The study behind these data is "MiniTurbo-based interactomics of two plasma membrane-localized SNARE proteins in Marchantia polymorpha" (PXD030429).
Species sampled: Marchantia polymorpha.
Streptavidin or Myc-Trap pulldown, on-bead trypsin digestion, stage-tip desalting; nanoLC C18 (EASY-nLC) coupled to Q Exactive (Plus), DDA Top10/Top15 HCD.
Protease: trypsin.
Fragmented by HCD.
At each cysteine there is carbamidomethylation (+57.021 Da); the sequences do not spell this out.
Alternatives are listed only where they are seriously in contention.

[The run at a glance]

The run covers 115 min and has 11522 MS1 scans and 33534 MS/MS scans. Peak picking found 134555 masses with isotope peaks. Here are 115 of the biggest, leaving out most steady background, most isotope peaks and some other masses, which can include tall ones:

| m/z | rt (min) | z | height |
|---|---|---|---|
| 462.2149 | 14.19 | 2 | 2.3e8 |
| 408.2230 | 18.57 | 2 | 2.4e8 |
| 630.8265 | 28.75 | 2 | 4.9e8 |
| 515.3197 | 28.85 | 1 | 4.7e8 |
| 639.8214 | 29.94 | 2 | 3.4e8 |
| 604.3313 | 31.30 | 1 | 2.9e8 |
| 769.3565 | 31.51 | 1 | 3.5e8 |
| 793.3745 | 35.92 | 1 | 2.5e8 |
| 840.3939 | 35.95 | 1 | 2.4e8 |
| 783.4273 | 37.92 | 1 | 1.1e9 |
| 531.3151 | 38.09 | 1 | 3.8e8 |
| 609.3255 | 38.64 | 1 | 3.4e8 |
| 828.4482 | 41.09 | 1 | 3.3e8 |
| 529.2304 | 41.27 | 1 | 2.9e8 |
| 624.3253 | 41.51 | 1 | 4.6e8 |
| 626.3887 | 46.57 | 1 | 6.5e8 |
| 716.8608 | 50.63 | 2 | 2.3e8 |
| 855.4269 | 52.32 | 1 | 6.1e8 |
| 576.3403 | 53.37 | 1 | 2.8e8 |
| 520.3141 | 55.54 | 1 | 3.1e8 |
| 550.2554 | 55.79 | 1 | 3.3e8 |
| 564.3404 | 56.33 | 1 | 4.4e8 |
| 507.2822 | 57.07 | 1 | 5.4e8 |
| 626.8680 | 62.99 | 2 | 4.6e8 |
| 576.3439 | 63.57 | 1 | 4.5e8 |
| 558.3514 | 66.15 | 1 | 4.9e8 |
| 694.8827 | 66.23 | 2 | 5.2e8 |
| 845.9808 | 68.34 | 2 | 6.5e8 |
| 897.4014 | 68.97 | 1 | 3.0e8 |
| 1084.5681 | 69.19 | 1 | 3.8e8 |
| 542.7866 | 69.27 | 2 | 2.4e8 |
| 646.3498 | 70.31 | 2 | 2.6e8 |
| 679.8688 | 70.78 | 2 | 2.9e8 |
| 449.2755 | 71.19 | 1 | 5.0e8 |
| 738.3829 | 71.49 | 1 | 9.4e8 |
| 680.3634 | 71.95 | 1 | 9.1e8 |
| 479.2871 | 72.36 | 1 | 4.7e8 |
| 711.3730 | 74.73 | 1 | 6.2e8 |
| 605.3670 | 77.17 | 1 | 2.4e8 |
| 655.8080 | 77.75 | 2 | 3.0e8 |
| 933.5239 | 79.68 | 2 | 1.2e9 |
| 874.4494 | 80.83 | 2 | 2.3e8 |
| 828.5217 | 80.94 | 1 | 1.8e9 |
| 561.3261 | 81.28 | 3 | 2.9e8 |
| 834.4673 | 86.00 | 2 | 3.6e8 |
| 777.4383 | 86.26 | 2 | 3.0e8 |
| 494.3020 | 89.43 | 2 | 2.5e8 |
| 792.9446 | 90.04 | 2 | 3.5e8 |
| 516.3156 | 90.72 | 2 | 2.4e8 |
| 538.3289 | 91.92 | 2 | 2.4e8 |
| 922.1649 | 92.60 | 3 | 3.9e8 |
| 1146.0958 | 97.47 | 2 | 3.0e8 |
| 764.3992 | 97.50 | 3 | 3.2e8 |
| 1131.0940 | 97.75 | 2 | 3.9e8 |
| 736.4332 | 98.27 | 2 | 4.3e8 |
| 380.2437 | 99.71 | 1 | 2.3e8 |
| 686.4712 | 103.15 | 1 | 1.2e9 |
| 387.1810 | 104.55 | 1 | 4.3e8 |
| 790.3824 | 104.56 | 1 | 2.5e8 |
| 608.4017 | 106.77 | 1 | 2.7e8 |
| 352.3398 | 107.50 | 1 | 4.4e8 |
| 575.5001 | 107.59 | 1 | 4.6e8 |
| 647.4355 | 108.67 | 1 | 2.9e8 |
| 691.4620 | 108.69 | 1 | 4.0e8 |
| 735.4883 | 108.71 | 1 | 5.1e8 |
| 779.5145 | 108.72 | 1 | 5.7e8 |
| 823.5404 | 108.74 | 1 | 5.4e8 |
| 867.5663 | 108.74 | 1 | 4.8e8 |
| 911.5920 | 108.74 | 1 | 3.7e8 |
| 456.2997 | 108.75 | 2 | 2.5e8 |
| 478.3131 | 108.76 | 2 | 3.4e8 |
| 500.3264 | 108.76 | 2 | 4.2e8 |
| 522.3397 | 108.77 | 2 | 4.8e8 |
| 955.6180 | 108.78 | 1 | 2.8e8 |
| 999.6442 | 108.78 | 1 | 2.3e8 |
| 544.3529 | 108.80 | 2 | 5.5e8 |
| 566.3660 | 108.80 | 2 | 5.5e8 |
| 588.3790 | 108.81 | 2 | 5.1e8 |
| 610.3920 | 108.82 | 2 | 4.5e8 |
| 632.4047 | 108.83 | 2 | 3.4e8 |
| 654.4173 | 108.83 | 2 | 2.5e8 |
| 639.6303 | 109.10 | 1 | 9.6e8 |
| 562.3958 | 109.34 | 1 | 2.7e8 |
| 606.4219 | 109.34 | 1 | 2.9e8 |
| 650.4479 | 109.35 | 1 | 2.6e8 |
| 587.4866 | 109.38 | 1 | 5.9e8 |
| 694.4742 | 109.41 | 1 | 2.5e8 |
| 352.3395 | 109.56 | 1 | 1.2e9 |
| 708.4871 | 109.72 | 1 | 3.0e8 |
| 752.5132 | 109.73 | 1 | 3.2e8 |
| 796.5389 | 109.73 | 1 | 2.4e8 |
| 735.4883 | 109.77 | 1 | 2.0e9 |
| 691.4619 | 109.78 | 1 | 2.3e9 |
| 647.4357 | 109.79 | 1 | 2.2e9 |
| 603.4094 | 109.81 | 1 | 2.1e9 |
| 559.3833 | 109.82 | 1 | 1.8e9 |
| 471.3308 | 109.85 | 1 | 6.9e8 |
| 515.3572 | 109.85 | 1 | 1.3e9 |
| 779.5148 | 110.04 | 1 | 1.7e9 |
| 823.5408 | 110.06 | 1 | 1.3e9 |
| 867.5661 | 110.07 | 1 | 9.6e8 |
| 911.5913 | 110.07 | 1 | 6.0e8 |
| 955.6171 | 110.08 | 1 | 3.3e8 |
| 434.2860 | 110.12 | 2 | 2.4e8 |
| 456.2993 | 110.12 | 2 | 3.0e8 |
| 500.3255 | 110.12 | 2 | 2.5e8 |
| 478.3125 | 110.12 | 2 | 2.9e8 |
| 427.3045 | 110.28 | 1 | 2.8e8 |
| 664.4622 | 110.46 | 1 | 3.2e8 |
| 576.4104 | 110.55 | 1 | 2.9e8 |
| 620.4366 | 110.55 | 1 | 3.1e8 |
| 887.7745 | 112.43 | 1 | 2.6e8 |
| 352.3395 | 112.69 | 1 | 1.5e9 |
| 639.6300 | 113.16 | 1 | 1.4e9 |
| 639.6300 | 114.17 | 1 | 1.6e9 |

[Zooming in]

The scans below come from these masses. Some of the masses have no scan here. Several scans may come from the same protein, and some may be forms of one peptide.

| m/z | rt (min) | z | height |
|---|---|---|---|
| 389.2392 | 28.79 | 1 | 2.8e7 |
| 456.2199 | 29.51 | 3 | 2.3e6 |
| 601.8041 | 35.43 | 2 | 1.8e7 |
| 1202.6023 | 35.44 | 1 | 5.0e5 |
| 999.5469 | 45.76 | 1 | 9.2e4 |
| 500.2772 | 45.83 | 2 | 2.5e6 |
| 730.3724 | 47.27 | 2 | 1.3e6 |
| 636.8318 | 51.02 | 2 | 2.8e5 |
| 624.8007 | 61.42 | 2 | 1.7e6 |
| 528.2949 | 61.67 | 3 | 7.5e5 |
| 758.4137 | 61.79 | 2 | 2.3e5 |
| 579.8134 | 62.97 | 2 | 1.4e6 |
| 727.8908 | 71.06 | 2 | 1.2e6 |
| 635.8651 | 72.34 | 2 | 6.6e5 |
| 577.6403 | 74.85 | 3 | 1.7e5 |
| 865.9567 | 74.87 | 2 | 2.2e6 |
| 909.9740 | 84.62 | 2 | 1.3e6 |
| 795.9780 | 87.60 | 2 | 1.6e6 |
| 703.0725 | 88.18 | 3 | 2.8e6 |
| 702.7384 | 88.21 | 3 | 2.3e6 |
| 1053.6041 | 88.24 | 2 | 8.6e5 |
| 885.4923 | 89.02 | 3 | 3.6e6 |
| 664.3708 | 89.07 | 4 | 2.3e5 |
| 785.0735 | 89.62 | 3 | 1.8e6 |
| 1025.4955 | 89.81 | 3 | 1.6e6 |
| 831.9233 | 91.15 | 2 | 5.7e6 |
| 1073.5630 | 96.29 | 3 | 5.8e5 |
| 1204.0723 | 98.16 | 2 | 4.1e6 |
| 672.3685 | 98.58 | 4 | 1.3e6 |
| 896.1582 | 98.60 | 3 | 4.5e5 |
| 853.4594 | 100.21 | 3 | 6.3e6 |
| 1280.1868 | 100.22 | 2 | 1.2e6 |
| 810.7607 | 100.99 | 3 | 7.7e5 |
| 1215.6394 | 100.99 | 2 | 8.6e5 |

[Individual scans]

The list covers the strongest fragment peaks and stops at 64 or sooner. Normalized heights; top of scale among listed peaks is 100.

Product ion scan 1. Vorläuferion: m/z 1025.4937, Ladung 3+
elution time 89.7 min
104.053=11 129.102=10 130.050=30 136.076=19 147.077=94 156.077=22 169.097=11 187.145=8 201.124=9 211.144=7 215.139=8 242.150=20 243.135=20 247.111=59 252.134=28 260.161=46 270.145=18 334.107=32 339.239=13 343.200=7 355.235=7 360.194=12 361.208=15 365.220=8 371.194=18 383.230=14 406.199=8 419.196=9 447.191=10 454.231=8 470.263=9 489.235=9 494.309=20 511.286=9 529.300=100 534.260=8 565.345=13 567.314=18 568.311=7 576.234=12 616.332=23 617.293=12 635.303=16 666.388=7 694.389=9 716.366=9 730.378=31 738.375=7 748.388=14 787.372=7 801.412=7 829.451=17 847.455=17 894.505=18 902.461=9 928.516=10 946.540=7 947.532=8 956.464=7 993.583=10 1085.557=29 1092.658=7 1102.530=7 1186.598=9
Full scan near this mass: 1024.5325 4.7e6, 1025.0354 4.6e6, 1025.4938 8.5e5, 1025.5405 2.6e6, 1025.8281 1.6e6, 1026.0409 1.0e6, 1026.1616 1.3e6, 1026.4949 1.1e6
Sequence: unknown

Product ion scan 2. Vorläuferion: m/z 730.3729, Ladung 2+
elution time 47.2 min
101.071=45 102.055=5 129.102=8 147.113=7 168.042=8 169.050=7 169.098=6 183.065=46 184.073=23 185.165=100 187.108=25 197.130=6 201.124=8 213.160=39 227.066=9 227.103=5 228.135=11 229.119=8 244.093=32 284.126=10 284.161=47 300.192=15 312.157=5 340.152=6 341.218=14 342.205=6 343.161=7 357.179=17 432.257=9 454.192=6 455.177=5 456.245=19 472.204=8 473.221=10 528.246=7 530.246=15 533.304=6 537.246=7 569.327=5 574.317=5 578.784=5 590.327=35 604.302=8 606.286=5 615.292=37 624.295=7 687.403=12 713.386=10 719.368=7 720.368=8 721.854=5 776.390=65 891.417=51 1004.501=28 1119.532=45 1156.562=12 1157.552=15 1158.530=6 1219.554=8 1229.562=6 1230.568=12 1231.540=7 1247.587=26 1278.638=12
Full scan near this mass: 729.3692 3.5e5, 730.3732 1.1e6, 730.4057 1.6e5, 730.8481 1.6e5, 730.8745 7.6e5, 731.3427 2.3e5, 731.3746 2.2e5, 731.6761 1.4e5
Sequence: LVQDLDGEGTRTVG (0.99)
Protein: dynamin GTPase (AXG93_1838s1110, A0A176WGT2)
Peak assignments:
432.257,y4
533.304,y5 +T
590.327,y6 +G
719.368,y7 +E
776.390,y8 +G
891.417,y9 +D
1004.501,y10 +L
1119.532,y11 +D
1247.587,y12 +Q
624.295,y12 2+
213.160,b2 +LV
341.218,b3 +Q
456.245,b4 +D
569.327,b5 +L
1230.568,y12-NH3
615.292,y12-H2O 2+
185.165,a2
721.854,precursor-NH3 2+
201.124,internal TV
228.135,internal VQ
229.119,internal DL
244.093,internal QD
343.161,internal VQD
357.179,internal QDL
472.204,internal QDLD
101.071,imm Q
102.055,imm E

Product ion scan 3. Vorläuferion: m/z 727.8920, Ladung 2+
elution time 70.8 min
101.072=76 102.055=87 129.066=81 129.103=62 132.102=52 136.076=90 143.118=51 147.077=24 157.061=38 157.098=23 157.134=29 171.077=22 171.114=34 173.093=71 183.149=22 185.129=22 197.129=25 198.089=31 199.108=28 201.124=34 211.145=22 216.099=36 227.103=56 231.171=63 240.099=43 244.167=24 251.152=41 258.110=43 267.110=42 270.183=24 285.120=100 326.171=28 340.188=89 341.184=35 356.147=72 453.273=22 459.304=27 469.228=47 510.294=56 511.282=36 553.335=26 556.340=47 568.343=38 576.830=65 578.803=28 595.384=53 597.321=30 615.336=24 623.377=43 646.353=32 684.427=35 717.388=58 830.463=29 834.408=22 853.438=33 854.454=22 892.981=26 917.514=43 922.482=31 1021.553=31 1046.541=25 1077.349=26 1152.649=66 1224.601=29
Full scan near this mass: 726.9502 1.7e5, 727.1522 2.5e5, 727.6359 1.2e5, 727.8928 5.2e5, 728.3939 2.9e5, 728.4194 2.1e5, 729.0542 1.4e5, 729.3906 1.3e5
Sequence: GASSPEEIKPVEVL (0.99)
Protein: Small ribosomal subunit protein bS20c (AXG93_1881s1280, A0A176W485)
Peak assignments:
132.102,y1 +L
231.171,y2 +V
556.340,y5 +PVE
684.427,y6 +K
1152.649,y10
576.830,y10 2+
129.066,b2 +GA
216.099,b3 +S
1224.601,b12
198.089,b3-H2O
285.120,b4-H2O
101.072,a2
326.171,internal PVE
356.147,internal PEE
469.228,internal PEEI
102.055,imm E

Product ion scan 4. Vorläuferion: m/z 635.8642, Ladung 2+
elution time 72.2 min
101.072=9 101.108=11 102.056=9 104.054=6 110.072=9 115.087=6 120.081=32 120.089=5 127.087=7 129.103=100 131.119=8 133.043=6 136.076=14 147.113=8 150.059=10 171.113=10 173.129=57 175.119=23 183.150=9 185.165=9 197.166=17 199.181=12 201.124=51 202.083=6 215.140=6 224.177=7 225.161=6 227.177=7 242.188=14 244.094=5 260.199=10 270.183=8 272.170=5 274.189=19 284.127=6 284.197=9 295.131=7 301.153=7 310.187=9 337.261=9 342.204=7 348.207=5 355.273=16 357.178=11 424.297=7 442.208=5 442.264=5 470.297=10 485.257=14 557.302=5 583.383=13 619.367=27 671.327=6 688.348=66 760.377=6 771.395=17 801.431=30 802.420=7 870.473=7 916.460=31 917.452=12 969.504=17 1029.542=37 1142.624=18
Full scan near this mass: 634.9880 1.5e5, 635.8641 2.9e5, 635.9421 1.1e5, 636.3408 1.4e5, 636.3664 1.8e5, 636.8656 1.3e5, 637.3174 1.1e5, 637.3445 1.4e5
Sequence: KLIDLPGMEVR (0.99)
Protein: dynamin GTPase (AXG93_1838s1110, A0A176WGT2)
Peak assignments:
175.119,y1 +R
274.189,y2 +V
688.348,y6
801.431,y7 +L
916.460,y8 +D
1029.542,y9 +I
1142.624,y10 +L
242.188,b2 +KL
355.273,b3 +I
470.297,b4 +D
583.383,b5 +L
671.327,y6-NH3
224.177,b2-H2O
225.161,b2-NH3
337.261,b3-H2O
101.108,a1
342.204,internal LID
102.056,imm E
104.054,imm M

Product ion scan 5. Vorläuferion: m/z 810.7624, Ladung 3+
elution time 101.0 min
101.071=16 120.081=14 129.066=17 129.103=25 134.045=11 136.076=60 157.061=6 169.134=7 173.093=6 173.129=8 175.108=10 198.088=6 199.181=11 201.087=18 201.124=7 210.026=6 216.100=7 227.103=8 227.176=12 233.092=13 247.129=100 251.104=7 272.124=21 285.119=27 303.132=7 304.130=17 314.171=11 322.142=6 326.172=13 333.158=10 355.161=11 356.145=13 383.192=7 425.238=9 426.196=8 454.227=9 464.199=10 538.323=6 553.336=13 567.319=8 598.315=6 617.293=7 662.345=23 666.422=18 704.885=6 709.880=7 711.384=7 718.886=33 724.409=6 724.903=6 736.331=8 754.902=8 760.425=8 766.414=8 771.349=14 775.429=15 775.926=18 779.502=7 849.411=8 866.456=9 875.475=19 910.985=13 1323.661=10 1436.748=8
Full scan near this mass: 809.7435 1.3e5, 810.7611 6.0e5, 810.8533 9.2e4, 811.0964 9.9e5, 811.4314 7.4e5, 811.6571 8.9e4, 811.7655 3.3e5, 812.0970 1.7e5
Sequence: GASSPEEIKPVEVLIAEAYSIID (0.99)
Protein: Small ribosomal subunit protein bS20c (AXG93_1881s1280, A0A176W485)
Peak assignments:
134.045,y1 +D
247.129,y2 +I
129.066,b2 +GA
216.100,b3 +S
303.132,b4 +S
771.349,b8
1323.661,b13
662.345,b13 2+
1436.748,b14 +L
718.886,b14 2+
775.429,b15 2+ +I
875.475,b17 2+ +AE
910.985,b18 2+ +A
198.088,b3-H2O
285.119,b4-H2O
709.880,b14-H2O 2+
766.414,b15-H2O 2+
866.456,b17-H2O 2+
101.071,a2
173.093,internal AE-CO
173.129,internal SI-CO
199.181,internal LI-CO
201.087,internal AE
201.124,internal SI
227.103,internal PE
227.176,internal LI
233.092,internal YS-H2O
251.104,internal YS
272.124,internal SSP
304.130,internal AYS-H2O
314.171,internal IAE
322.142,internal AYS
326.172,internal PVE
356.145,internal PEE
425.238,internal PVEV
538.323,internal PVEVL
136.076,imm Y
775.926,b15 2+ isotope

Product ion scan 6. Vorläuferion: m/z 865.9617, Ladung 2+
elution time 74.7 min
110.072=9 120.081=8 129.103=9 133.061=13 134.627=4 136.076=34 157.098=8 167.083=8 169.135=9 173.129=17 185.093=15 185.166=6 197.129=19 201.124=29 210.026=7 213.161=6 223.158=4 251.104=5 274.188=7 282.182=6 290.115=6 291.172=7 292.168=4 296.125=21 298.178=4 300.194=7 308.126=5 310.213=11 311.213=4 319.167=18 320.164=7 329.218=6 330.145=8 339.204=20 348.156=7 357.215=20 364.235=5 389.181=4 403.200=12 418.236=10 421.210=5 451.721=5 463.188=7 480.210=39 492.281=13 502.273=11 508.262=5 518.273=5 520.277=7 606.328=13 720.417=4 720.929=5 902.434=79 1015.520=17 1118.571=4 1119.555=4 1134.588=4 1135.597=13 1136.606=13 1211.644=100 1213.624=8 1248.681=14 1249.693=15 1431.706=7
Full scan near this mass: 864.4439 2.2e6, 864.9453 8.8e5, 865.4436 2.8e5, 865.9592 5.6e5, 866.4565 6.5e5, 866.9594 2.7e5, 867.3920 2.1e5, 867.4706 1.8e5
Sequence: SLVGYPVLPTGENGATR (0.99)
Protein: dynamin GTPase (AXG93_1838s1110, A0A176WGT2)
Peak assignments:
518.273,y5
403.200,y8 2+ +TGE
902.434,y9 +P
451.721,y9 2+
1015.520,y10 +L
508.262,y10 2+
1211.644,y12 +PV
606.328,y12 2+
201.124,b2 +SL
300.194,b3 +V
357.215,b4 +G
520.277,b5 +Y
282.182,b3-H2O
339.204,b4-H2O
502.273,b5-H2O
173.129,a2
329.218,a4
492.281,a5
129.103,internal VG-CO
157.098,internal VG
169.135,internal PV-CO
185.166,internal LV-CO
197.129,internal PV
213.161,internal LV
310.213,internal PVL
320.164,internal VGY
136.076,imm Y

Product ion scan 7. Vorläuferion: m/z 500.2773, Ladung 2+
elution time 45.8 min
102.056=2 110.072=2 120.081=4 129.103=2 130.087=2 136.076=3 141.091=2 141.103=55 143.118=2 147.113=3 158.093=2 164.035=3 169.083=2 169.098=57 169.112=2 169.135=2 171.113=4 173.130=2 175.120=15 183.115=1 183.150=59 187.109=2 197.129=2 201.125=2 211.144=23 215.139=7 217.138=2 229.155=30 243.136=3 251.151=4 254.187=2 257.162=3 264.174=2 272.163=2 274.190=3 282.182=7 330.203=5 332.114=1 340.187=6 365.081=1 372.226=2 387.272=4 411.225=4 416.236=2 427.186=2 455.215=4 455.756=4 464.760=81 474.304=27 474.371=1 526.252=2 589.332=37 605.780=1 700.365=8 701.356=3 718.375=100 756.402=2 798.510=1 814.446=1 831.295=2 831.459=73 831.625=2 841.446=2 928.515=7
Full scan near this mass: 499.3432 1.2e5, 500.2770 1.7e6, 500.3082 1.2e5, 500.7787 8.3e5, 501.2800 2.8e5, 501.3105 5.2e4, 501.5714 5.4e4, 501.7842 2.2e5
Sequence: APIEDSIVR (0.99)
Protein: dynamin GTPase (AXG93_1838s1110, A0A176WGT2)
Peak assignments:
175.120,y1 +R
274.190,y2 +V
387.272,y3 +I
474.304,y4 +S
589.332,y5 +D
718.375,y6 +E
831.459,y7 +I
416.236,y7 2+
928.515,y8 +P
464.760,y8 2+
169.098,b2 +AP
282.182,b3 +I
411.225,b4 +E
526.252,b5 +D
158.093,y1-NH3
257.162,y2-NH3
700.365,y6-H2O
455.756,y8-H2O 2+
264.174,b3-H2O
141.103,a2
254.187,a3
173.130,internal SI-CO
183.115,internal SI-H2O
183.150,internal PI-CO
201.125,internal SI
211.144,internal PI
215.139,internal IE-CO
243.136,internal IE
340.187,internal PIE
455.215,internal PIED
102.056,imm E

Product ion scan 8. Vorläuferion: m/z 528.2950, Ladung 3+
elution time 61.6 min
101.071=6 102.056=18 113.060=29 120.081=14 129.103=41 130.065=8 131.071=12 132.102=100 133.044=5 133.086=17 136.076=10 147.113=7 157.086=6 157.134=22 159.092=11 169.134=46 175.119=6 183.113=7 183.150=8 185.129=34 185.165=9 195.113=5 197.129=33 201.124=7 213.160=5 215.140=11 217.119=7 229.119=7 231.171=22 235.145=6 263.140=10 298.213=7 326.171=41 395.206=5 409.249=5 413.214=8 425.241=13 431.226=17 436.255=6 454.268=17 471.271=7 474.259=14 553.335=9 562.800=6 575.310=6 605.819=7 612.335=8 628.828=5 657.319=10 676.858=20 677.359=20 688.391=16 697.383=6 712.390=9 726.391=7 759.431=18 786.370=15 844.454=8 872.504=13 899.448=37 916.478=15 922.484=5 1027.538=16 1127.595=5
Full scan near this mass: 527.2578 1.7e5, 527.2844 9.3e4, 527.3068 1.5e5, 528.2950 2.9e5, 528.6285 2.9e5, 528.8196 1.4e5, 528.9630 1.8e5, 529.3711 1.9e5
Sequence: KGASSPEEIKPVEVL (0.99)
Protein: Small ribosomal subunit protein bS20c (AXG93_1881s1280, A0A176W485)
Peak assignments:
132.102,y1 +L
231.171,y2 +V
431.226,b5
657.319,b7 +PE
786.370,b8 +E
899.448,b9 +I
1027.538,b10 +K
562.800,b11 2+ +P
612.335,b12 2+ +V
676.858,b13 2+ +E
726.391,b14 2+ +V
213.160,y2-H2O
413.214,b5-H2O
326.171,internal PVE
425.241,internal PVEV
454.268,internal KPVE
102.056,imm E
677.359,b13 2+ isotope

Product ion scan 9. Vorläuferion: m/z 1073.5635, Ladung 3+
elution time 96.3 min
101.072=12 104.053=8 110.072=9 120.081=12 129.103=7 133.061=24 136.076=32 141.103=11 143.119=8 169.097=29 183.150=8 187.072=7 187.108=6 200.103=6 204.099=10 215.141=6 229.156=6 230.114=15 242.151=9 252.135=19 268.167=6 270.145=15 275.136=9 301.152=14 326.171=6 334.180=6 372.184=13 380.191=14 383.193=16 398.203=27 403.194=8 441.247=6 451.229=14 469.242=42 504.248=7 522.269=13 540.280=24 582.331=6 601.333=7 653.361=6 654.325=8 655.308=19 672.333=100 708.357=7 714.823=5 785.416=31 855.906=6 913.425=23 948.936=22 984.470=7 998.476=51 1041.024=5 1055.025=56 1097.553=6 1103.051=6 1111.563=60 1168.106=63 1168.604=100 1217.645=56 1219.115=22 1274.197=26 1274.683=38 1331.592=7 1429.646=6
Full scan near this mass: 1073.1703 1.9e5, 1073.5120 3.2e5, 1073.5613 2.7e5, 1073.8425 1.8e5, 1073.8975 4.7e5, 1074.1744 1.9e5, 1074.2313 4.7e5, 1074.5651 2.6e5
Sequence: APIEDSIVRDYAEHNDAVLLLVIPATQAAN (0.99)
Protein: dynamin GTPase (AXG93_1838s1110, A0A176WGT2)
Peak assignments:
133.061,y1 +N
204.099,y2 +A
275.136,y3 +A
403.194,y4 +Q
504.248,y5 +T
672.333,y7 +PA
785.416,y8 +I
169.097,b2 +AP
855.906,b15 2+
913.425,b16 2+ +D
948.936,b17 2+ +A
998.476,b18 2+ +V
1055.025,b19 2+ +L
1111.563,b20 2+ +L
1168.106,b21 2+ +L
1217.645,b22 2+ +V
187.072,y2-NH3
654.325,y7-H2O
655.308,y7-NH3
708.357,b7-H2O
540.280,b10-NH3 2+
1103.051,b20-NH3 2+
141.103,a2
200.103,internal QA
230.114,internal TQ
252.135,internal PAT-H2O
270.145,internal PAT
301.152,internal ATQ
398.203,internal PATQ
469.242,internal PATQA
101.072,imm Q
110.072,imm H
136.076,imm Y
1168.604,b21 2+ isotope

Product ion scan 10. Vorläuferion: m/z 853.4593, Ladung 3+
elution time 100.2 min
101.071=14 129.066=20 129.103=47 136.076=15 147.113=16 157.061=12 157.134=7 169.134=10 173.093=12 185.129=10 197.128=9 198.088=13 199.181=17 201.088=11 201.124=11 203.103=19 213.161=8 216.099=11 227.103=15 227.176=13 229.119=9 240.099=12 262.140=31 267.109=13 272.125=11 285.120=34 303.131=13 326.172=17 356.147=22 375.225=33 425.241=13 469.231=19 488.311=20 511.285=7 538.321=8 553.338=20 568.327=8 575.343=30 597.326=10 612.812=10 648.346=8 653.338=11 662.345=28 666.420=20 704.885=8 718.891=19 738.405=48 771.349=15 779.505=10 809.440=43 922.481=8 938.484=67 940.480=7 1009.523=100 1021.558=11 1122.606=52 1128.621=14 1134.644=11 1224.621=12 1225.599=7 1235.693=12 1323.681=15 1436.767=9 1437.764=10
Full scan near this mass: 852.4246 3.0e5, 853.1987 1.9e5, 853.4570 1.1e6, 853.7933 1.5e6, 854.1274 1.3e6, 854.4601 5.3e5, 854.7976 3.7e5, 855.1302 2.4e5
Against scan 5, the neutral mass is about 128.09 Da heavier. Shared peaks include scan 5's b2, b3, b4, b8, b13, b13 2+, b14 and b14 2+. Shifted by that mass: that scan's y1 to 262.140 (y2 here), y2 to 375.225 (y3 here).
Sequence: GASSPEEIKPVEVLIAEAYSIIDK (0.99)
Protein: Small ribosomal subunit protein bS20c (AXG93_1881s1280, A0A176W485)
Peak assignments:
147.113,y1 +K
262.140,y2 +D
375.225,y3 +I
488.311,y4 +I
575.343,y5 +S
738.405,y6 +Y
809.440,y7 +A
938.484,y8 +E
1009.523,y9 +A
1122.606,y10 +I
1235.693,y11 +L
1128.621,y20 2+
129.066,b2 +GA
216.099,b3 +S
303.131,b4 +S
771.349,b8
1224.621,b12
612.812,b12 2+
1323.681,b13 +V
662.345,b13 2+
1436.767,b14 +L
718.891,b14 2+
129.103,y1-H2O
198.088,b3-H2O
285.120,b4-H2O
653.338,b13-H2O 2+
101.071,a2
157.134,internal IA-CO
169.134,internal PV-CO
173.093,internal AE-CO
185.129,internal IA
197.128,internal PV
199.181,internal LI-CO
201.088,internal AE
201.124,internal SI
213.161,internal VL
227.103,internal PE
227.176,internal LI
229.119,internal VE
272.125,internal SSP
326.172,internal PVE
356.147,internal PEE
425.241,internal PVEV
469.231,internal PEEI
538.321,internal PVEVL
597.326,internal PEEIK
136.076,imm Y
1437.764,b14 isotope

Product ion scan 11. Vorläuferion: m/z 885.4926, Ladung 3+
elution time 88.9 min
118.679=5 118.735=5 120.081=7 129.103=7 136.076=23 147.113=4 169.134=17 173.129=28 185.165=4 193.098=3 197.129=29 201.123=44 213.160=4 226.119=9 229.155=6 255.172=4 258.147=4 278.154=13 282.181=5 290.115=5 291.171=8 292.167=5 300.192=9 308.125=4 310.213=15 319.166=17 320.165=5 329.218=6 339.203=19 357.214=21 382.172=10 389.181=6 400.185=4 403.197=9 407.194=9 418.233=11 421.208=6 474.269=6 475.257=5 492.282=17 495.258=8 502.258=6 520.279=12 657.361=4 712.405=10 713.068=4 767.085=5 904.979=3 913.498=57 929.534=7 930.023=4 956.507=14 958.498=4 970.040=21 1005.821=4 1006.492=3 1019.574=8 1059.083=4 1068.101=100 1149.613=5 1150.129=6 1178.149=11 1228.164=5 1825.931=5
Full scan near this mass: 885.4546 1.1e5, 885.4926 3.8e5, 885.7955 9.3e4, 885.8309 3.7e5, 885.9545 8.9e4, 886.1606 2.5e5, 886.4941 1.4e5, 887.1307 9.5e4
Against scan 6, this peptide measures about 923.55 Da heavier. The peaks in common include that scan's b2, b3, b4 and b5. Moved by the same mass, divided by the ion's charge: that scan's y9 2+ to 913.498 (y17 2+ here), y10 2+ to 970.040 (y18 2+ here).
Sequence: SLVGYPVLPTGENGATRVPIIIEMK (0.90)
Protein: dynamin GTPase (AXG93_1838s1110, A0A176WGT2)
Peak assignments:
147.113,y1 +K
278.154,y2 +M
407.194,y3 +E
913.498,y17 2+
970.040,y18 2+ +L
1019.574,y19 2+ +V
1178.149,y22 2+ +GYP
201.123,b2 +SL
300.192,b3 +V
357.214,b4 +G
520.279,b5 +Y
1068.101,b21 2+
129.103,y1-H2O
712.405,y13-H2O 2+
904.979,y17-NH3 2+
282.181,b3-H2O
339.203,b4-H2O
173.129,a2
329.218,a4
492.282,a5
169.134,internal PV-CO
185.165,internal LV-CO
197.129,internal PV
213.160,internal LV
310.213,internal PVL
136.076,imm Y

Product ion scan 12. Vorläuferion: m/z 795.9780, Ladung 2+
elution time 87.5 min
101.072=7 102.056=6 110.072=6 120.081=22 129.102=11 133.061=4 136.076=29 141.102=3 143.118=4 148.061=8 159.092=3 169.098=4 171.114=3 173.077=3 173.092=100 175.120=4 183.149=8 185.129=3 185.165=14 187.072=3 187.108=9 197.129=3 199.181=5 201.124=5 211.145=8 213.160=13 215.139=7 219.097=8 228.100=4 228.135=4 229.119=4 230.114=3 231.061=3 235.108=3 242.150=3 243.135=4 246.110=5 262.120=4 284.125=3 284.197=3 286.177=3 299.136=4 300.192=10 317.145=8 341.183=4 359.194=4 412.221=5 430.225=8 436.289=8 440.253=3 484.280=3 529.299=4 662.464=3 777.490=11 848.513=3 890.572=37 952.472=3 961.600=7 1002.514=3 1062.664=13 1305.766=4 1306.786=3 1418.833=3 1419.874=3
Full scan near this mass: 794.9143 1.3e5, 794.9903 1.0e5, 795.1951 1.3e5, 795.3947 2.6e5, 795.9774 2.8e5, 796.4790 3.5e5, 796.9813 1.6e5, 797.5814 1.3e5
Sequence: LVSSAAPPLKLIDLPG (0.65) or none of these (0.35)
Protein: dynamin GTPase (AXG93_1838s1110, A0A176WGT2), if the peptide is right
Peak assignments:
173.092,y2 +PG
286.177,y3 +L
1062.664,y10
213.160,b2 +LV
300.192,b3 +S
529.299,b6 +SAA
440.253,b5-H2O
185.165,a2
228.100,internal SSA-H2O
230.114,internal SAA
246.110,internal SSA
317.145,internal SSAA
436.289,internal PPLK
662.464,internal PPLKLI

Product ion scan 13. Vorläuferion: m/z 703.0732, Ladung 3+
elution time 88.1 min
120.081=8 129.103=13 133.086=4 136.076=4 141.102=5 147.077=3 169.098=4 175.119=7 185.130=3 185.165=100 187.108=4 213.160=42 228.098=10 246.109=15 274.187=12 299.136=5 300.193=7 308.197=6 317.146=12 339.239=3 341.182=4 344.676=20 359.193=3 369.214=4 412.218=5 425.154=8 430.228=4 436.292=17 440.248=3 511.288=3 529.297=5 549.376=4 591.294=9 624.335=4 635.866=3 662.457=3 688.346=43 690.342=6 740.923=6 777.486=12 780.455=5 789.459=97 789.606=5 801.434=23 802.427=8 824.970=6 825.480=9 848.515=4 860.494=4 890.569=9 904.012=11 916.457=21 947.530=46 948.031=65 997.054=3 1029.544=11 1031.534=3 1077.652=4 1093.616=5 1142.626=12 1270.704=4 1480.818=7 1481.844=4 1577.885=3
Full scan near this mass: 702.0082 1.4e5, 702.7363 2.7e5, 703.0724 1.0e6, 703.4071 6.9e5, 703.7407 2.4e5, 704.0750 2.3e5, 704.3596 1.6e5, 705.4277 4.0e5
Sequence: LVSSAAPPLKLIDLPGMEVR at M+1 (0.99)
Protein: dynamin GTPase (AXG93_1838s1110, A0A176WGT2)
Peak assignments:
175.119,y1 +R
274.187,y2 +V
591.294,y5 +GME
688.346,y6 +P
344.676,y6 2+
801.434,y7 +L
916.457,y8 +D
1029.544,y9 +I
1142.626,y10 +L
1270.704,y11 +K
635.866,y11 2+
740.923,y13 2+ +PL
789.459,y14 2+ +P
824.970,y15 2+ +A
860.494,y16 2+ +A
904.012,y17 2+ +S
947.530,y18 2+ +S
997.054,y19 2+ +V
213.160,b2 +LV
300.193,b3 +S
529.297,b6 +SAA
780.455,y14-H2O 2+
369.214,b4-H2O
440.248,b5-H2O
511.288,b6-H2O
185.165,a2
141.102,internal AP-CO
169.098,internal AP
187.108,internal VS
228.098,internal SSA-H2O
246.109,internal SSA
308.197,internal PPL
317.146,internal SSAA
339.239,internal PLK
436.292,internal PPLK
549.376,internal PPLKL
662.457,internal PPLKLI
948.031,y18 2+ isotope

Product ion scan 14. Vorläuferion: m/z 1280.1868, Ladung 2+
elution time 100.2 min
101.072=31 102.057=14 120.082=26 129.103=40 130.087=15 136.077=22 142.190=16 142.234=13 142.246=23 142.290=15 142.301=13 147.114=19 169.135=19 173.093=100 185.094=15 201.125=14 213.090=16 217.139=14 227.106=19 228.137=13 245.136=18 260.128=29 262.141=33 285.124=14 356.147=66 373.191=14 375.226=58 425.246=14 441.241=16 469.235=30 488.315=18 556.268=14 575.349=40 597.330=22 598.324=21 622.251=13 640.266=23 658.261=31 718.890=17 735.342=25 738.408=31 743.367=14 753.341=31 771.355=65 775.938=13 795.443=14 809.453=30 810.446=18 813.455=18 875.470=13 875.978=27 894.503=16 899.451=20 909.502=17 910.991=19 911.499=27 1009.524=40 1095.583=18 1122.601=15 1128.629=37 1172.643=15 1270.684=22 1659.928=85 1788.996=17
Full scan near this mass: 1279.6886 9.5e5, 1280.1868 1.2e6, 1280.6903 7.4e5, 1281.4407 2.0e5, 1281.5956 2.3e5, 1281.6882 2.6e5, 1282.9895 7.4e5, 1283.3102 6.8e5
Sequence: GASSPEEIKPVEVLIAEAYSIIDK at M+1 (0.99)
Protein: Small ribosomal subunit protein bS20c (AXG93_1881s1280, A0A176W485)
Peak assignments:
147.114,y1 +K
262.141,y2 +D
375.226,y3 +I
488.315,y4 +I
575.349,y5 +S
738.408,y6 +Y
809.453,y7 +A
1009.524,y9 +AE
1122.601,y10 +I
1659.928,y15
1128.629,y20 2+
771.355,b8
899.451,b9 +K
1095.583,b11 +PV
718.890,b14 2+ +EVL
875.470,b17 2+ +IAE
910.991,b18 2+ +A
129.103,y1-H2O
130.087,y1-NH3
285.124,b4-H2O
640.266,b7-H2O
753.341,b8-H2O
101.072,a2
1270.684,precursor-H2O 2+
185.094,internal SP
201.125,internal SI
227.106,internal PE
356.147,internal PEE
469.235,internal PEEI
597.330,internal PEEIK
102.057,imm E
136.077,imm Y
875.978,b17 2+ isotope
911.499,b18 2+ isotope

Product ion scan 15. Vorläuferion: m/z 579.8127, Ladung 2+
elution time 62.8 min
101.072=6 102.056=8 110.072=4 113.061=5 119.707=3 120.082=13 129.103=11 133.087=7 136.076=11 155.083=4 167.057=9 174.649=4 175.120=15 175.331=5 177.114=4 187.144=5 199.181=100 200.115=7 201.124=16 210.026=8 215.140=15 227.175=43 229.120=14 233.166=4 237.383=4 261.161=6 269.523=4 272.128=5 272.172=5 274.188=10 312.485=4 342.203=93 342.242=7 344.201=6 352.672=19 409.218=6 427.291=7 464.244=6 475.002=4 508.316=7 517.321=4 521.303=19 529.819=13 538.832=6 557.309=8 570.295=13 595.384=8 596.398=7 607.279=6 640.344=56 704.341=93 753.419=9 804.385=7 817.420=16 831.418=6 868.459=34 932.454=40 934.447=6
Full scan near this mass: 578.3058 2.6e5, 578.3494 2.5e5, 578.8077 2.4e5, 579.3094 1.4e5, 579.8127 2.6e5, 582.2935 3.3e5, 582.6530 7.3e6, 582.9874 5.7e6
Sequence: LIDLPGM(+15.99)EVR (0.99)
Protein: dynamin GTPase (AXG93_1838s1110, A0A176WGT2)
Peak assignments:
175.120,y1 +R
274.188,y2 +V
607.279,y5 +GM(+15.99)E
704.341,y6 +P
352.672,y6 2+
817.420,y7 +L
409.218,y7 2+
932.454,y8 +D
227.175,b2 +LI
342.203,b3 +D
640.344,y6-CH4SO
868.459,y8-CH4SO
199.181,a2
155.083,internal PG
201.124,internal ID-CO
229.120,internal ID
102.056,imm E

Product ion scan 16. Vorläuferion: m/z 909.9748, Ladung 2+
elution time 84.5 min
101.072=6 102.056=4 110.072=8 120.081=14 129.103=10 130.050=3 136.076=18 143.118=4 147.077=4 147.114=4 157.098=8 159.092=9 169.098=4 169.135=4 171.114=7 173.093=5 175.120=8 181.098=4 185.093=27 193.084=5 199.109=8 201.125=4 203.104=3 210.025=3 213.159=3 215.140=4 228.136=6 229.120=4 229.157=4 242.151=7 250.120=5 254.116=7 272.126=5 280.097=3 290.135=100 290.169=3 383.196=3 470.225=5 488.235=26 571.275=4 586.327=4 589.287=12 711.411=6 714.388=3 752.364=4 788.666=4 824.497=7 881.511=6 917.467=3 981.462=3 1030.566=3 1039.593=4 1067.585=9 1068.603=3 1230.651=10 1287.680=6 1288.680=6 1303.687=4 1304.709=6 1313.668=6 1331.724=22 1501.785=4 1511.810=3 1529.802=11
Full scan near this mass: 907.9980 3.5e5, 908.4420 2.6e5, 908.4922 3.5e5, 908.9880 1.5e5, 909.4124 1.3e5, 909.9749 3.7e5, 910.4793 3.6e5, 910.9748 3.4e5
Sequence: RALEIQLGWYTPTPSS (0.99)
Protein: Small ribosomal subunit protein bS20c (AXG93_1881s1280, A0A176W485)
Peak assignments:
193.084,y2 +SS
290.135,y3 +P
488.235,y5 +PT
589.287,y6 +T
711.411,b6
824.497,b7 +L
881.511,b8 +G
1067.585,b9 +W
1230.651,b10 +Y
1331.724,b11 +T
1529.802,b13 +PT
272.126,y3-H2O
470.225,y5-H2O
571.275,y6-H2O
1511.810,b13-H2O
143.118,internal LG-CO
157.098,internal PS-CO
171.114,internal LG
181.098,internal TP-H2O
185.093,internal PS
199.109,internal TP
242.151,internal IQ
101.072,imm Q
102.056,imm E
136.076,imm Y
159.092,imm W

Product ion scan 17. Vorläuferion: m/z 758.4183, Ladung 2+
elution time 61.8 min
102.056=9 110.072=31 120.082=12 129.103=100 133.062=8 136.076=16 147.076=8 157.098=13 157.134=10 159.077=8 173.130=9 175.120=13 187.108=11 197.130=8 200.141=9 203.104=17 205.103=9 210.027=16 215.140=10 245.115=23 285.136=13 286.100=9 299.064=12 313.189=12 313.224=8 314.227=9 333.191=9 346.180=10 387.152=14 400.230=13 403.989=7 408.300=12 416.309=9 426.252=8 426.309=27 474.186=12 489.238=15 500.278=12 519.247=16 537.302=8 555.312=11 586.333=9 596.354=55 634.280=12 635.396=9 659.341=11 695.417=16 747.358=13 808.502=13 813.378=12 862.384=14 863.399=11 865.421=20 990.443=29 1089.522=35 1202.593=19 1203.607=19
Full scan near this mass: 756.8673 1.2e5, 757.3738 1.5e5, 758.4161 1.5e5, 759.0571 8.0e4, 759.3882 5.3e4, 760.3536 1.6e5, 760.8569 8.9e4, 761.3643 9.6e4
Sequence: ALKLVQDLDGEGTR at M+1 (0.99)
Protein: dynamin GTPase (AXG93_1838s1110, A0A176WGT2)
Peak assignments:
175.120,y1 +R
333.191,y3 +GT
519.247,y5 +GE
634.280,y6 +D
747.358,y7 +L
862.384,y8 +D
990.443,y9 +Q
1089.522,y10 +V
1202.593,y11 +L
313.224,b3 +ALK
426.309,b4 +L
408.300,b4-H2O
157.134,a2
102.056,imm E

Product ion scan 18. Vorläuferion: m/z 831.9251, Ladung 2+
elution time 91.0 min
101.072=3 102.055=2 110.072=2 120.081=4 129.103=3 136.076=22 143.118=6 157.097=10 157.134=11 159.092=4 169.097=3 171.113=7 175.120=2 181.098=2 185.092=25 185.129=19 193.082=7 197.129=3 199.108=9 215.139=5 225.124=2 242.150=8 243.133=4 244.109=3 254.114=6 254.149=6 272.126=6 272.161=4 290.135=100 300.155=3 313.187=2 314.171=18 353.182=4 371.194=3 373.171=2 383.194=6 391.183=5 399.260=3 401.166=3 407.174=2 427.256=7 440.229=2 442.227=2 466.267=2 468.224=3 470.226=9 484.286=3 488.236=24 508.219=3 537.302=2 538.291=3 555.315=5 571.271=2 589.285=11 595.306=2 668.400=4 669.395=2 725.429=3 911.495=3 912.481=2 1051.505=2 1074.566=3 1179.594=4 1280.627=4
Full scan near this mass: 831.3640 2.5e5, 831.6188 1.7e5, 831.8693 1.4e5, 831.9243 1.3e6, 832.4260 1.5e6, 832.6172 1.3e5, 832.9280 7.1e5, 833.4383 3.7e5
Against scan 16, this peptide measures about 156.10 Da lighter. The peaks in common include that scan's y2, y3, y5 and y6. Moved by the same mass: that scan's b6 to 555.315 (b5 here), b7 to 668.400 (b6 here), b9 to 911.495 (b8 here), b10 to 1074.566 (b9 here).
Sequence: ALEIQLGWYTPTPSS (0.99)
Protein: Small ribosomal subunit protein bS20c (AXG93_1881s1280, A0A176W485)
Peak assignments:
193.082,y2 +SS
290.135,y3 +P
391.183,y4 +T
488.236,y5 +P
589.285,y6 +T
185.129,b2 +AL
314.171,b3 +E
427.256,b4 +I
555.315,b5 +Q
668.400,b6 +L
911.495,b8 +GW
1074.566,b9 +Y
272.126,y3-H2O
373.171,y4-H2O
470.226,y5-H2O
571.271,y6-H2O
537.302,b5-H2O
538.291,b5-NH3
157.134,a2
399.260,a4
143.118,internal LG-CO
157.097,internal PS-CO
171.113,internal LG
181.098,internal TP-H2O
185.092,internal PS
199.108,internal TP
215.139,internal LE-CO
225.124,internal LE-H2O
242.150,internal IQ
243.133,internal LE
244.109,internal GW
300.155,internal TPT
353.182,internal EIQ-H2O
371.194,internal EIQ
383.194,internal PTPS
407.174,internal GWY
508.219,internal GWYT
101.072,imm Q
102.055,imm E
136.076,imm Y
159.092,imm W

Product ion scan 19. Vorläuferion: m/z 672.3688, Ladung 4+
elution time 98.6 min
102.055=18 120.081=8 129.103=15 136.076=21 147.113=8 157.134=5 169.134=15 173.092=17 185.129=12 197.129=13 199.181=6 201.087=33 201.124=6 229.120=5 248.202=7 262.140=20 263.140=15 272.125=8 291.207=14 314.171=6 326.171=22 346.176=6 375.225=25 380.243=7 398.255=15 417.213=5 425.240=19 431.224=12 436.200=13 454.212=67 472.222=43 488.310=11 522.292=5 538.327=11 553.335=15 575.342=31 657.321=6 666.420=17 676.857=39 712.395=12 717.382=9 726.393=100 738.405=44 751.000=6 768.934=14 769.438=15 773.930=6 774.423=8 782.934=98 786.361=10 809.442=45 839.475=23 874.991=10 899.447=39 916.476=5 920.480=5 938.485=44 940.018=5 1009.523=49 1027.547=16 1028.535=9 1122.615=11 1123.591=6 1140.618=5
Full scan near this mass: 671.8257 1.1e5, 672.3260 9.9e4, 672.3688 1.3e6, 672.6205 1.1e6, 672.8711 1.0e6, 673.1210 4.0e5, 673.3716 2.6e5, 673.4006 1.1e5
Against scan 10, this peptide measures about 128.09 Da heavier. Recurring here: scan 10's y3, y4, y5, y6, y7, y8, y9 and y10. Moved by the same mass, divided by the ion's charge: that scan's b4 to 431.224 (b5 here), b8 to 899.447 (b9 here), b12 2+ to 676.857 (b13 2+ here), b13 2+ to 726.393 (b14 2+ here), b14 2+ to 782.934 (b15 2+ here).
Sequence: KGASSPEEIKPVEVLIAEAYSIIDK (0.99)
Protein: Small ribosomal subunit protein bS20c (AXG93_1881s1280, A0A176W485)
Peak assignments:
147.113,y1 +K
262.140,y2 +D
375.225,y3 +I
488.310,y4 +I
575.342,y5 +S
738.405,y6 +Y
809.442,y7 +A
938.485,y8 +E
1009.523,y9 +A
1122.615,y10 +I
431.224,b5
657.321,b7 +PE
786.361,b8 +E
899.447,b9 +I
1027.547,b10 +K
676.857,b13 2+ +PVE
726.393,b14 2+ +V
782.934,b15 2+ +L
522.292,b15 3+
839.475,b16 2+ +I
874.991,b17 2+ +A
129.103,y1-H2O
920.480,y8-H2O
120.081,b3-H2O 2+
717.382,b14-H2O 2+
773.930,b15-H2O 2+
774.423,b15-NH3 2+
157.134,internal IA-CO
169.134,internal PV-CO
173.092,internal AE-CO
185.129,internal IA
197.129,internal PV
201.087,internal AE
201.124,internal SI
229.120,internal VE
272.125,internal SSP
314.171,internal IAE
326.171,internal PVE
425.240,internal PVEV
538.327,internal PVEVL
102.055,imm E
136.076,imm Y

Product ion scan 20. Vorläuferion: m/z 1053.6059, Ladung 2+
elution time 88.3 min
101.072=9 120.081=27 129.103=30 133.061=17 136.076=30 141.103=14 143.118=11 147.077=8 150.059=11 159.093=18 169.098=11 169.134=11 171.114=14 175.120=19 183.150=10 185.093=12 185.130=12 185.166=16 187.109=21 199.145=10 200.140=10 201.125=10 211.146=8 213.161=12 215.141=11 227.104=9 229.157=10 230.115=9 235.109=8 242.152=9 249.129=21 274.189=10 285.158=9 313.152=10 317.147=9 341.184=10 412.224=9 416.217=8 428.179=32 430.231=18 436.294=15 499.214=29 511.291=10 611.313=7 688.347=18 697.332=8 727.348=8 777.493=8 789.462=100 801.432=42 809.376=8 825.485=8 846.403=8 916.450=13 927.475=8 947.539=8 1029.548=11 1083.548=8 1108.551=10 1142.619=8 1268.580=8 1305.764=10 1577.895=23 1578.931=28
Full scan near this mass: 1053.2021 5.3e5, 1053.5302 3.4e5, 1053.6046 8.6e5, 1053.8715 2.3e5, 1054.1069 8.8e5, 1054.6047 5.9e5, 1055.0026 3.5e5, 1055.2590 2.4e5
Against scan 4, this peptide measures about 835.48 Da heavier. The peaks in common include that scan's y1, y2, y6, y7, y8, y9 and y10. Moved by the same mass: that scan's b4 to 1305.764 (b13 here).
Sequence: LVSSAAPPLKLIDLPGMEVR (0.90)
Protein: dynamin GTPase (AXG93_1838s1110, A0A176WGT2)
Peak assignments:
175.120,y1 +R
274.189,y2 +V
688.347,y6
801.432,y7 +L
916.450,y8 +D
1029.548,y9 +I
1142.619,y10 +L
1577.895,y14
789.462,y14 2+
947.539,y18 2+
213.161,b2 +LV
1305.764,b13
511.291,b6-H2O
185.166,a2
230.115,internal SAA
317.147,internal SSAA
436.294,internal PPLK

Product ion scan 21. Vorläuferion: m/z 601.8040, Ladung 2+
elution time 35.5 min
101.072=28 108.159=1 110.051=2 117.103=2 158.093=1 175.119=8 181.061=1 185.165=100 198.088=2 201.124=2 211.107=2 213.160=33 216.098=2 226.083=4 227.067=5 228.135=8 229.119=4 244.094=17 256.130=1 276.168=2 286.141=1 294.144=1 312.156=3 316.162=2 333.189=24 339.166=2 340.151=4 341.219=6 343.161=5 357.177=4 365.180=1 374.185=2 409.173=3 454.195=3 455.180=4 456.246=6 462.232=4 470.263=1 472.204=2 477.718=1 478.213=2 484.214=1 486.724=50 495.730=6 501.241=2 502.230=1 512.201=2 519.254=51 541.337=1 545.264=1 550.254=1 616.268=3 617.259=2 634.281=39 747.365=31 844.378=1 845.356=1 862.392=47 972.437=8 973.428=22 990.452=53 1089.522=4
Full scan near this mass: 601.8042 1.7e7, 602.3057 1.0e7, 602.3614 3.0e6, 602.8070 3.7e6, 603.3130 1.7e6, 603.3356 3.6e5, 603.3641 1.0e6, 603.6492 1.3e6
Compared with scan 2, the neutral mass is about 257.14 Da lighter. Recurring here: scan 2's b2, b3 and b4. Moved by the same mass: that scan's y4 to 175.119 (y1 here), y5 to 276.168 (y2 here), y6 to 333.189 (y3 here), y7 to 462.232 (y4 here), y8 to 519.254 (y5 here).
Sequence: LVQDLDGEGTR (0.99)
Protein: dynamin GTPase (AXG93_1838s1110, A0A176WGT2)
Peak assignments:
175.119,y1 +R
276.168,y2 +T
333.189,y3 +G
462.232,y4 +E
519.254,y5 +G
634.281,y6 +D
747.365,y7 +L
374.185,y7 2+
862.392,y8 +D
990.452,y9 +Q
495.730,y9 2+
1089.522,y10 +V
545.264,y10 2+
213.160,b2 +LV
341.219,b3 +Q
456.246,b4 +D
158.093,y1-NH3
316.162,y3-NH3
501.241,y5-H2O
502.230,y5-NH3
616.268,y6-H2O
617.259,y6-NH3
365.180,y7-H2O 2+
844.378,y8-H2O
972.437,y9-H2O
973.428,y9-NH3
486.724,y9-H2O 2+
185.165,a2
201.124,internal DL-CO
216.098,internal QD-CO
228.135,internal VQ
229.119,internal DL
244.094,internal QD
286.141,internal LDG
343.161,internal VQD
357.177,internal QDL
472.204,internal QDLD
101.072,imm Q

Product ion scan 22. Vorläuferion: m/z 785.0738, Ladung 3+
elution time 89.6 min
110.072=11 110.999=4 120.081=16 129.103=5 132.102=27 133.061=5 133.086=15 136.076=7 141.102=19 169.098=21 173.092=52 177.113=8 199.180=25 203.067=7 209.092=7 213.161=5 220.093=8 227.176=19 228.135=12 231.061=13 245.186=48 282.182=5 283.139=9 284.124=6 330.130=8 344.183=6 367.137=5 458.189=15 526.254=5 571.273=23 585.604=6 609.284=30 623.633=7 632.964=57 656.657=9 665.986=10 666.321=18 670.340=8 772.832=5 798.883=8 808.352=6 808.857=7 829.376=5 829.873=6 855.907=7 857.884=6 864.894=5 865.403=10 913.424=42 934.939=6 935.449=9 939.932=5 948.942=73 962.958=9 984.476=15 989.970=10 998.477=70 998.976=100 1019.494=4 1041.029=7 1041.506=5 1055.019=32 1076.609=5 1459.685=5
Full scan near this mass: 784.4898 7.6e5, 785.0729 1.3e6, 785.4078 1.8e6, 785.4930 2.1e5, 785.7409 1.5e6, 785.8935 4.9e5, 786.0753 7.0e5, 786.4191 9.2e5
Compared with scan 9, the neutral mass is about 865.47 Da lighter. Recurring here: scan 9's b2, b15 2+, b16 2+, b17 2+, b18 2+ and b19 2+.
Sequence: APIEDSIVRDYAEHNDAVLLL (0.99)
Protein: dynamin GTPase (AXG93_1838s1110, A0A176WGT2)
Peak assignments:
132.102,y1 +L
245.186,y2 +L
169.098,b2 +AP
282.182,b3 +I
526.254,b5 +ED
798.883,b14 2+
855.907,b15 2+ +N
913.424,b16 2+ +D
948.942,b17 2+ +A
998.477,b18 2+ +V
1055.019,b19 2+ +L
227.176,y2-H2O
939.932,b17-H2O 2+
989.970,b18-NH3 2+
141.102,a2
367.137,internal HND
110.072,imm H
136.076,imm Y
998.976,b18 2+ isotope

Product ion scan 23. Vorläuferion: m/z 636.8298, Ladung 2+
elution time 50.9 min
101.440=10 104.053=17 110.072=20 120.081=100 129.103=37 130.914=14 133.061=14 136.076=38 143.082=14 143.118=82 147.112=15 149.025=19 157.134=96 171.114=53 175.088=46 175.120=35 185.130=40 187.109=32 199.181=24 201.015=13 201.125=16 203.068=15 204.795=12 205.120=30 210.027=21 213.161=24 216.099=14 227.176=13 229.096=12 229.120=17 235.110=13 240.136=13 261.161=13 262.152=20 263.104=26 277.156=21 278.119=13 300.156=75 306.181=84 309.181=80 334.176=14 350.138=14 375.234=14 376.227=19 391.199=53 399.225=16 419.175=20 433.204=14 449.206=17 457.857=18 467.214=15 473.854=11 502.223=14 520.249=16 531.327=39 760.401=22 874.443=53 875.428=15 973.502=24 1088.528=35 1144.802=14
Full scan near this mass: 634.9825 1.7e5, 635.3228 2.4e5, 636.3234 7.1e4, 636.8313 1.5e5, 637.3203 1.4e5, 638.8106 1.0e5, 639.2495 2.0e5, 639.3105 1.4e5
Sequence: ALDVNNDGVLSR (0.99)
Protein: EF-hand domain-containing protein (AXG93_1027s1020, A0A176W318)
Peak assignments:
175.120,y1 +R
262.152,y2 +S
375.234,y3 +L
531.327,y5 +GV
760.401,y7 +ND
874.443,y8 +N
973.502,y9 +V
1088.528,y10 +D
185.130,b2 +AL
300.156,b3 +D
399.225,b4 +V
157.134,a2

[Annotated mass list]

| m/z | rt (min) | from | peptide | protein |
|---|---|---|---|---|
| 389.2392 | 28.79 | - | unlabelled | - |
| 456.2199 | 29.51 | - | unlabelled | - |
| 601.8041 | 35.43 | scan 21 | LVQDLDGEGTR | dynamin GTPase (A0A176WGT2) |
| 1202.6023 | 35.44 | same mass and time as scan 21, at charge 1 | LVQDLDGEGTR | dynamin GTPase (A0A176WGT2) |
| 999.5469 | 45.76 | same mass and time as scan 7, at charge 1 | APIEDSIVR | dynamin GTPase (A0A176WGT2) |
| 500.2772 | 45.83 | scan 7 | APIEDSIVR | dynamin GTPase (A0A176WGT2) |
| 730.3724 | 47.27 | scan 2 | LVQDLDGEGTRTVG | dynamin GTPase (A0A176WGT2) |
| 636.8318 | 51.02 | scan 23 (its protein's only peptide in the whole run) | ALDVNNDGVLSR | EF-hand domain-containing protein (A0A176W318) (rests on one peptide) |
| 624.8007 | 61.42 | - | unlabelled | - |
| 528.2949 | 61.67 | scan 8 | KGASSPEEIKPVEVL | Small ribosomal subunit protein bS20c (A0A176W485) |
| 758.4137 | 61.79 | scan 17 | ALKLVQDLDGEGTR at M+1 | dynamin GTPase (A0A176WGT2) |
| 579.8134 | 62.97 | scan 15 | LIDLPGM(+15.99)EVR | dynamin GTPase (A0A176WGT2) |
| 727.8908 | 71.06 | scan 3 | GASSPEEIKPVEVL | Small ribosomal subunit protein bS20c (A0A176W485) |
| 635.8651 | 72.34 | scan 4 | KLIDLPGMEVR | dynamin GTPase (A0A176WGT2) |
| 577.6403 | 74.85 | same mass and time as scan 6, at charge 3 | SLVGYPVLPTGENGATR | dynamin GTPase (A0A176WGT2) |
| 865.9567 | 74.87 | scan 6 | SLVGYPVLPTGENGATR | dynamin GTPase (A0A176WGT2) |
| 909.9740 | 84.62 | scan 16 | RALEIQLGWYTPTPSS | Small ribosomal subunit protein bS20c (A0A176W485) |
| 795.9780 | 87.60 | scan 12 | LVSSAAPPLKLIDLPG (uncertain) | dynamin GTPase (A0A176WGT2), if the peptide is right |
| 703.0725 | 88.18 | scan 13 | LVSSAAPPLKLIDLPGMEVR at M+1 | dynamin GTPase (A0A176WGT2) |
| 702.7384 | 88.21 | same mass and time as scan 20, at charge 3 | LVSSAAPPLKLIDLPGMEVR | dynamin GTPase (A0A176WGT2) |
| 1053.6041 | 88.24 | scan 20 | LVSSAAPPLKLIDLPGMEVR | dynamin GTPase (A0A176WGT2) |
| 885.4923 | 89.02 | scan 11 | SLVGYPVLPTGENGATRVPIIIEMK | dynamin GTPase (A0A176WGT2) |
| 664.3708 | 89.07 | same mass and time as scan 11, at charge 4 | SLVGYPVLPTGENGATRVPIIIEMK | dynamin GTPase (A0A176WGT2) |
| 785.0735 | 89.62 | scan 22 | APIEDSIVRDYAEHNDAVLLL | dynamin GTPase (A0A176WGT2) |
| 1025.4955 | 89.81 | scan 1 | unlabelled | - |
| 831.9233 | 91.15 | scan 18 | ALEIQLGWYTPTPSS | Small ribosomal subunit protein bS20c (A0A176W485) |
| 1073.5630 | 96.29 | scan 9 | APIEDSIVRDYAEHNDAVLLLVIPATQAAN | dynamin GTPase (A0A176WGT2) |
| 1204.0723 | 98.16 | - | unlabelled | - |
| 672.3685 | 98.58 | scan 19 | KGASSPEEIKPVEVLIAEAYSIIDK | Small ribosomal subunit protein bS20c (A0A176W485) |
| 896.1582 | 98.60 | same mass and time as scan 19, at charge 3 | KGASSPEEIKPVEVLIAEAYSIIDK | Small ribosomal subunit protein bS20c (A0A176W485) |
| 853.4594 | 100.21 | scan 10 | GASSPEEIKPVEVLIAEAYSIIDK | Small ribosomal subunit protein bS20c (A0A176W485) |
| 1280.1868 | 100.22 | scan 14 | GASSPEEIKPVEVLIAEAYSIIDK at M+1 | Small ribosomal subunit protein bS20c (A0A176W485) |
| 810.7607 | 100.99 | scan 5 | GASSPEEIKPVEVLIAEAYSIID | Small ribosomal subunit protein bS20c (A0A176W485) |
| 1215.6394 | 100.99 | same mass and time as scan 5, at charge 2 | GASSPEEIKPVEVLIAEAYSIID | Small ribosomal subunit protein bS20c (A0A176W485) |

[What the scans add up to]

- Scans 2, 4, 6, 7, 9, 11, 13, 15, 17, 20, 21 and 22: 11 peptides of dynamin GTPase (AXG93_1838s1110, A0A176WGT2). These scans cover residues 54-78, 131-180 and 186-202 of its 955 residues. Scan 12 may belong here too.
- Scans 3, 5, 8, 10, 14, 16, 18 and 19: 7 peptides of Small ribosomal subunit protein bS20c (AXG93_1881s1280, A0A176W485). These scans cover residues 120-144 and 168-183 of its 183 residues.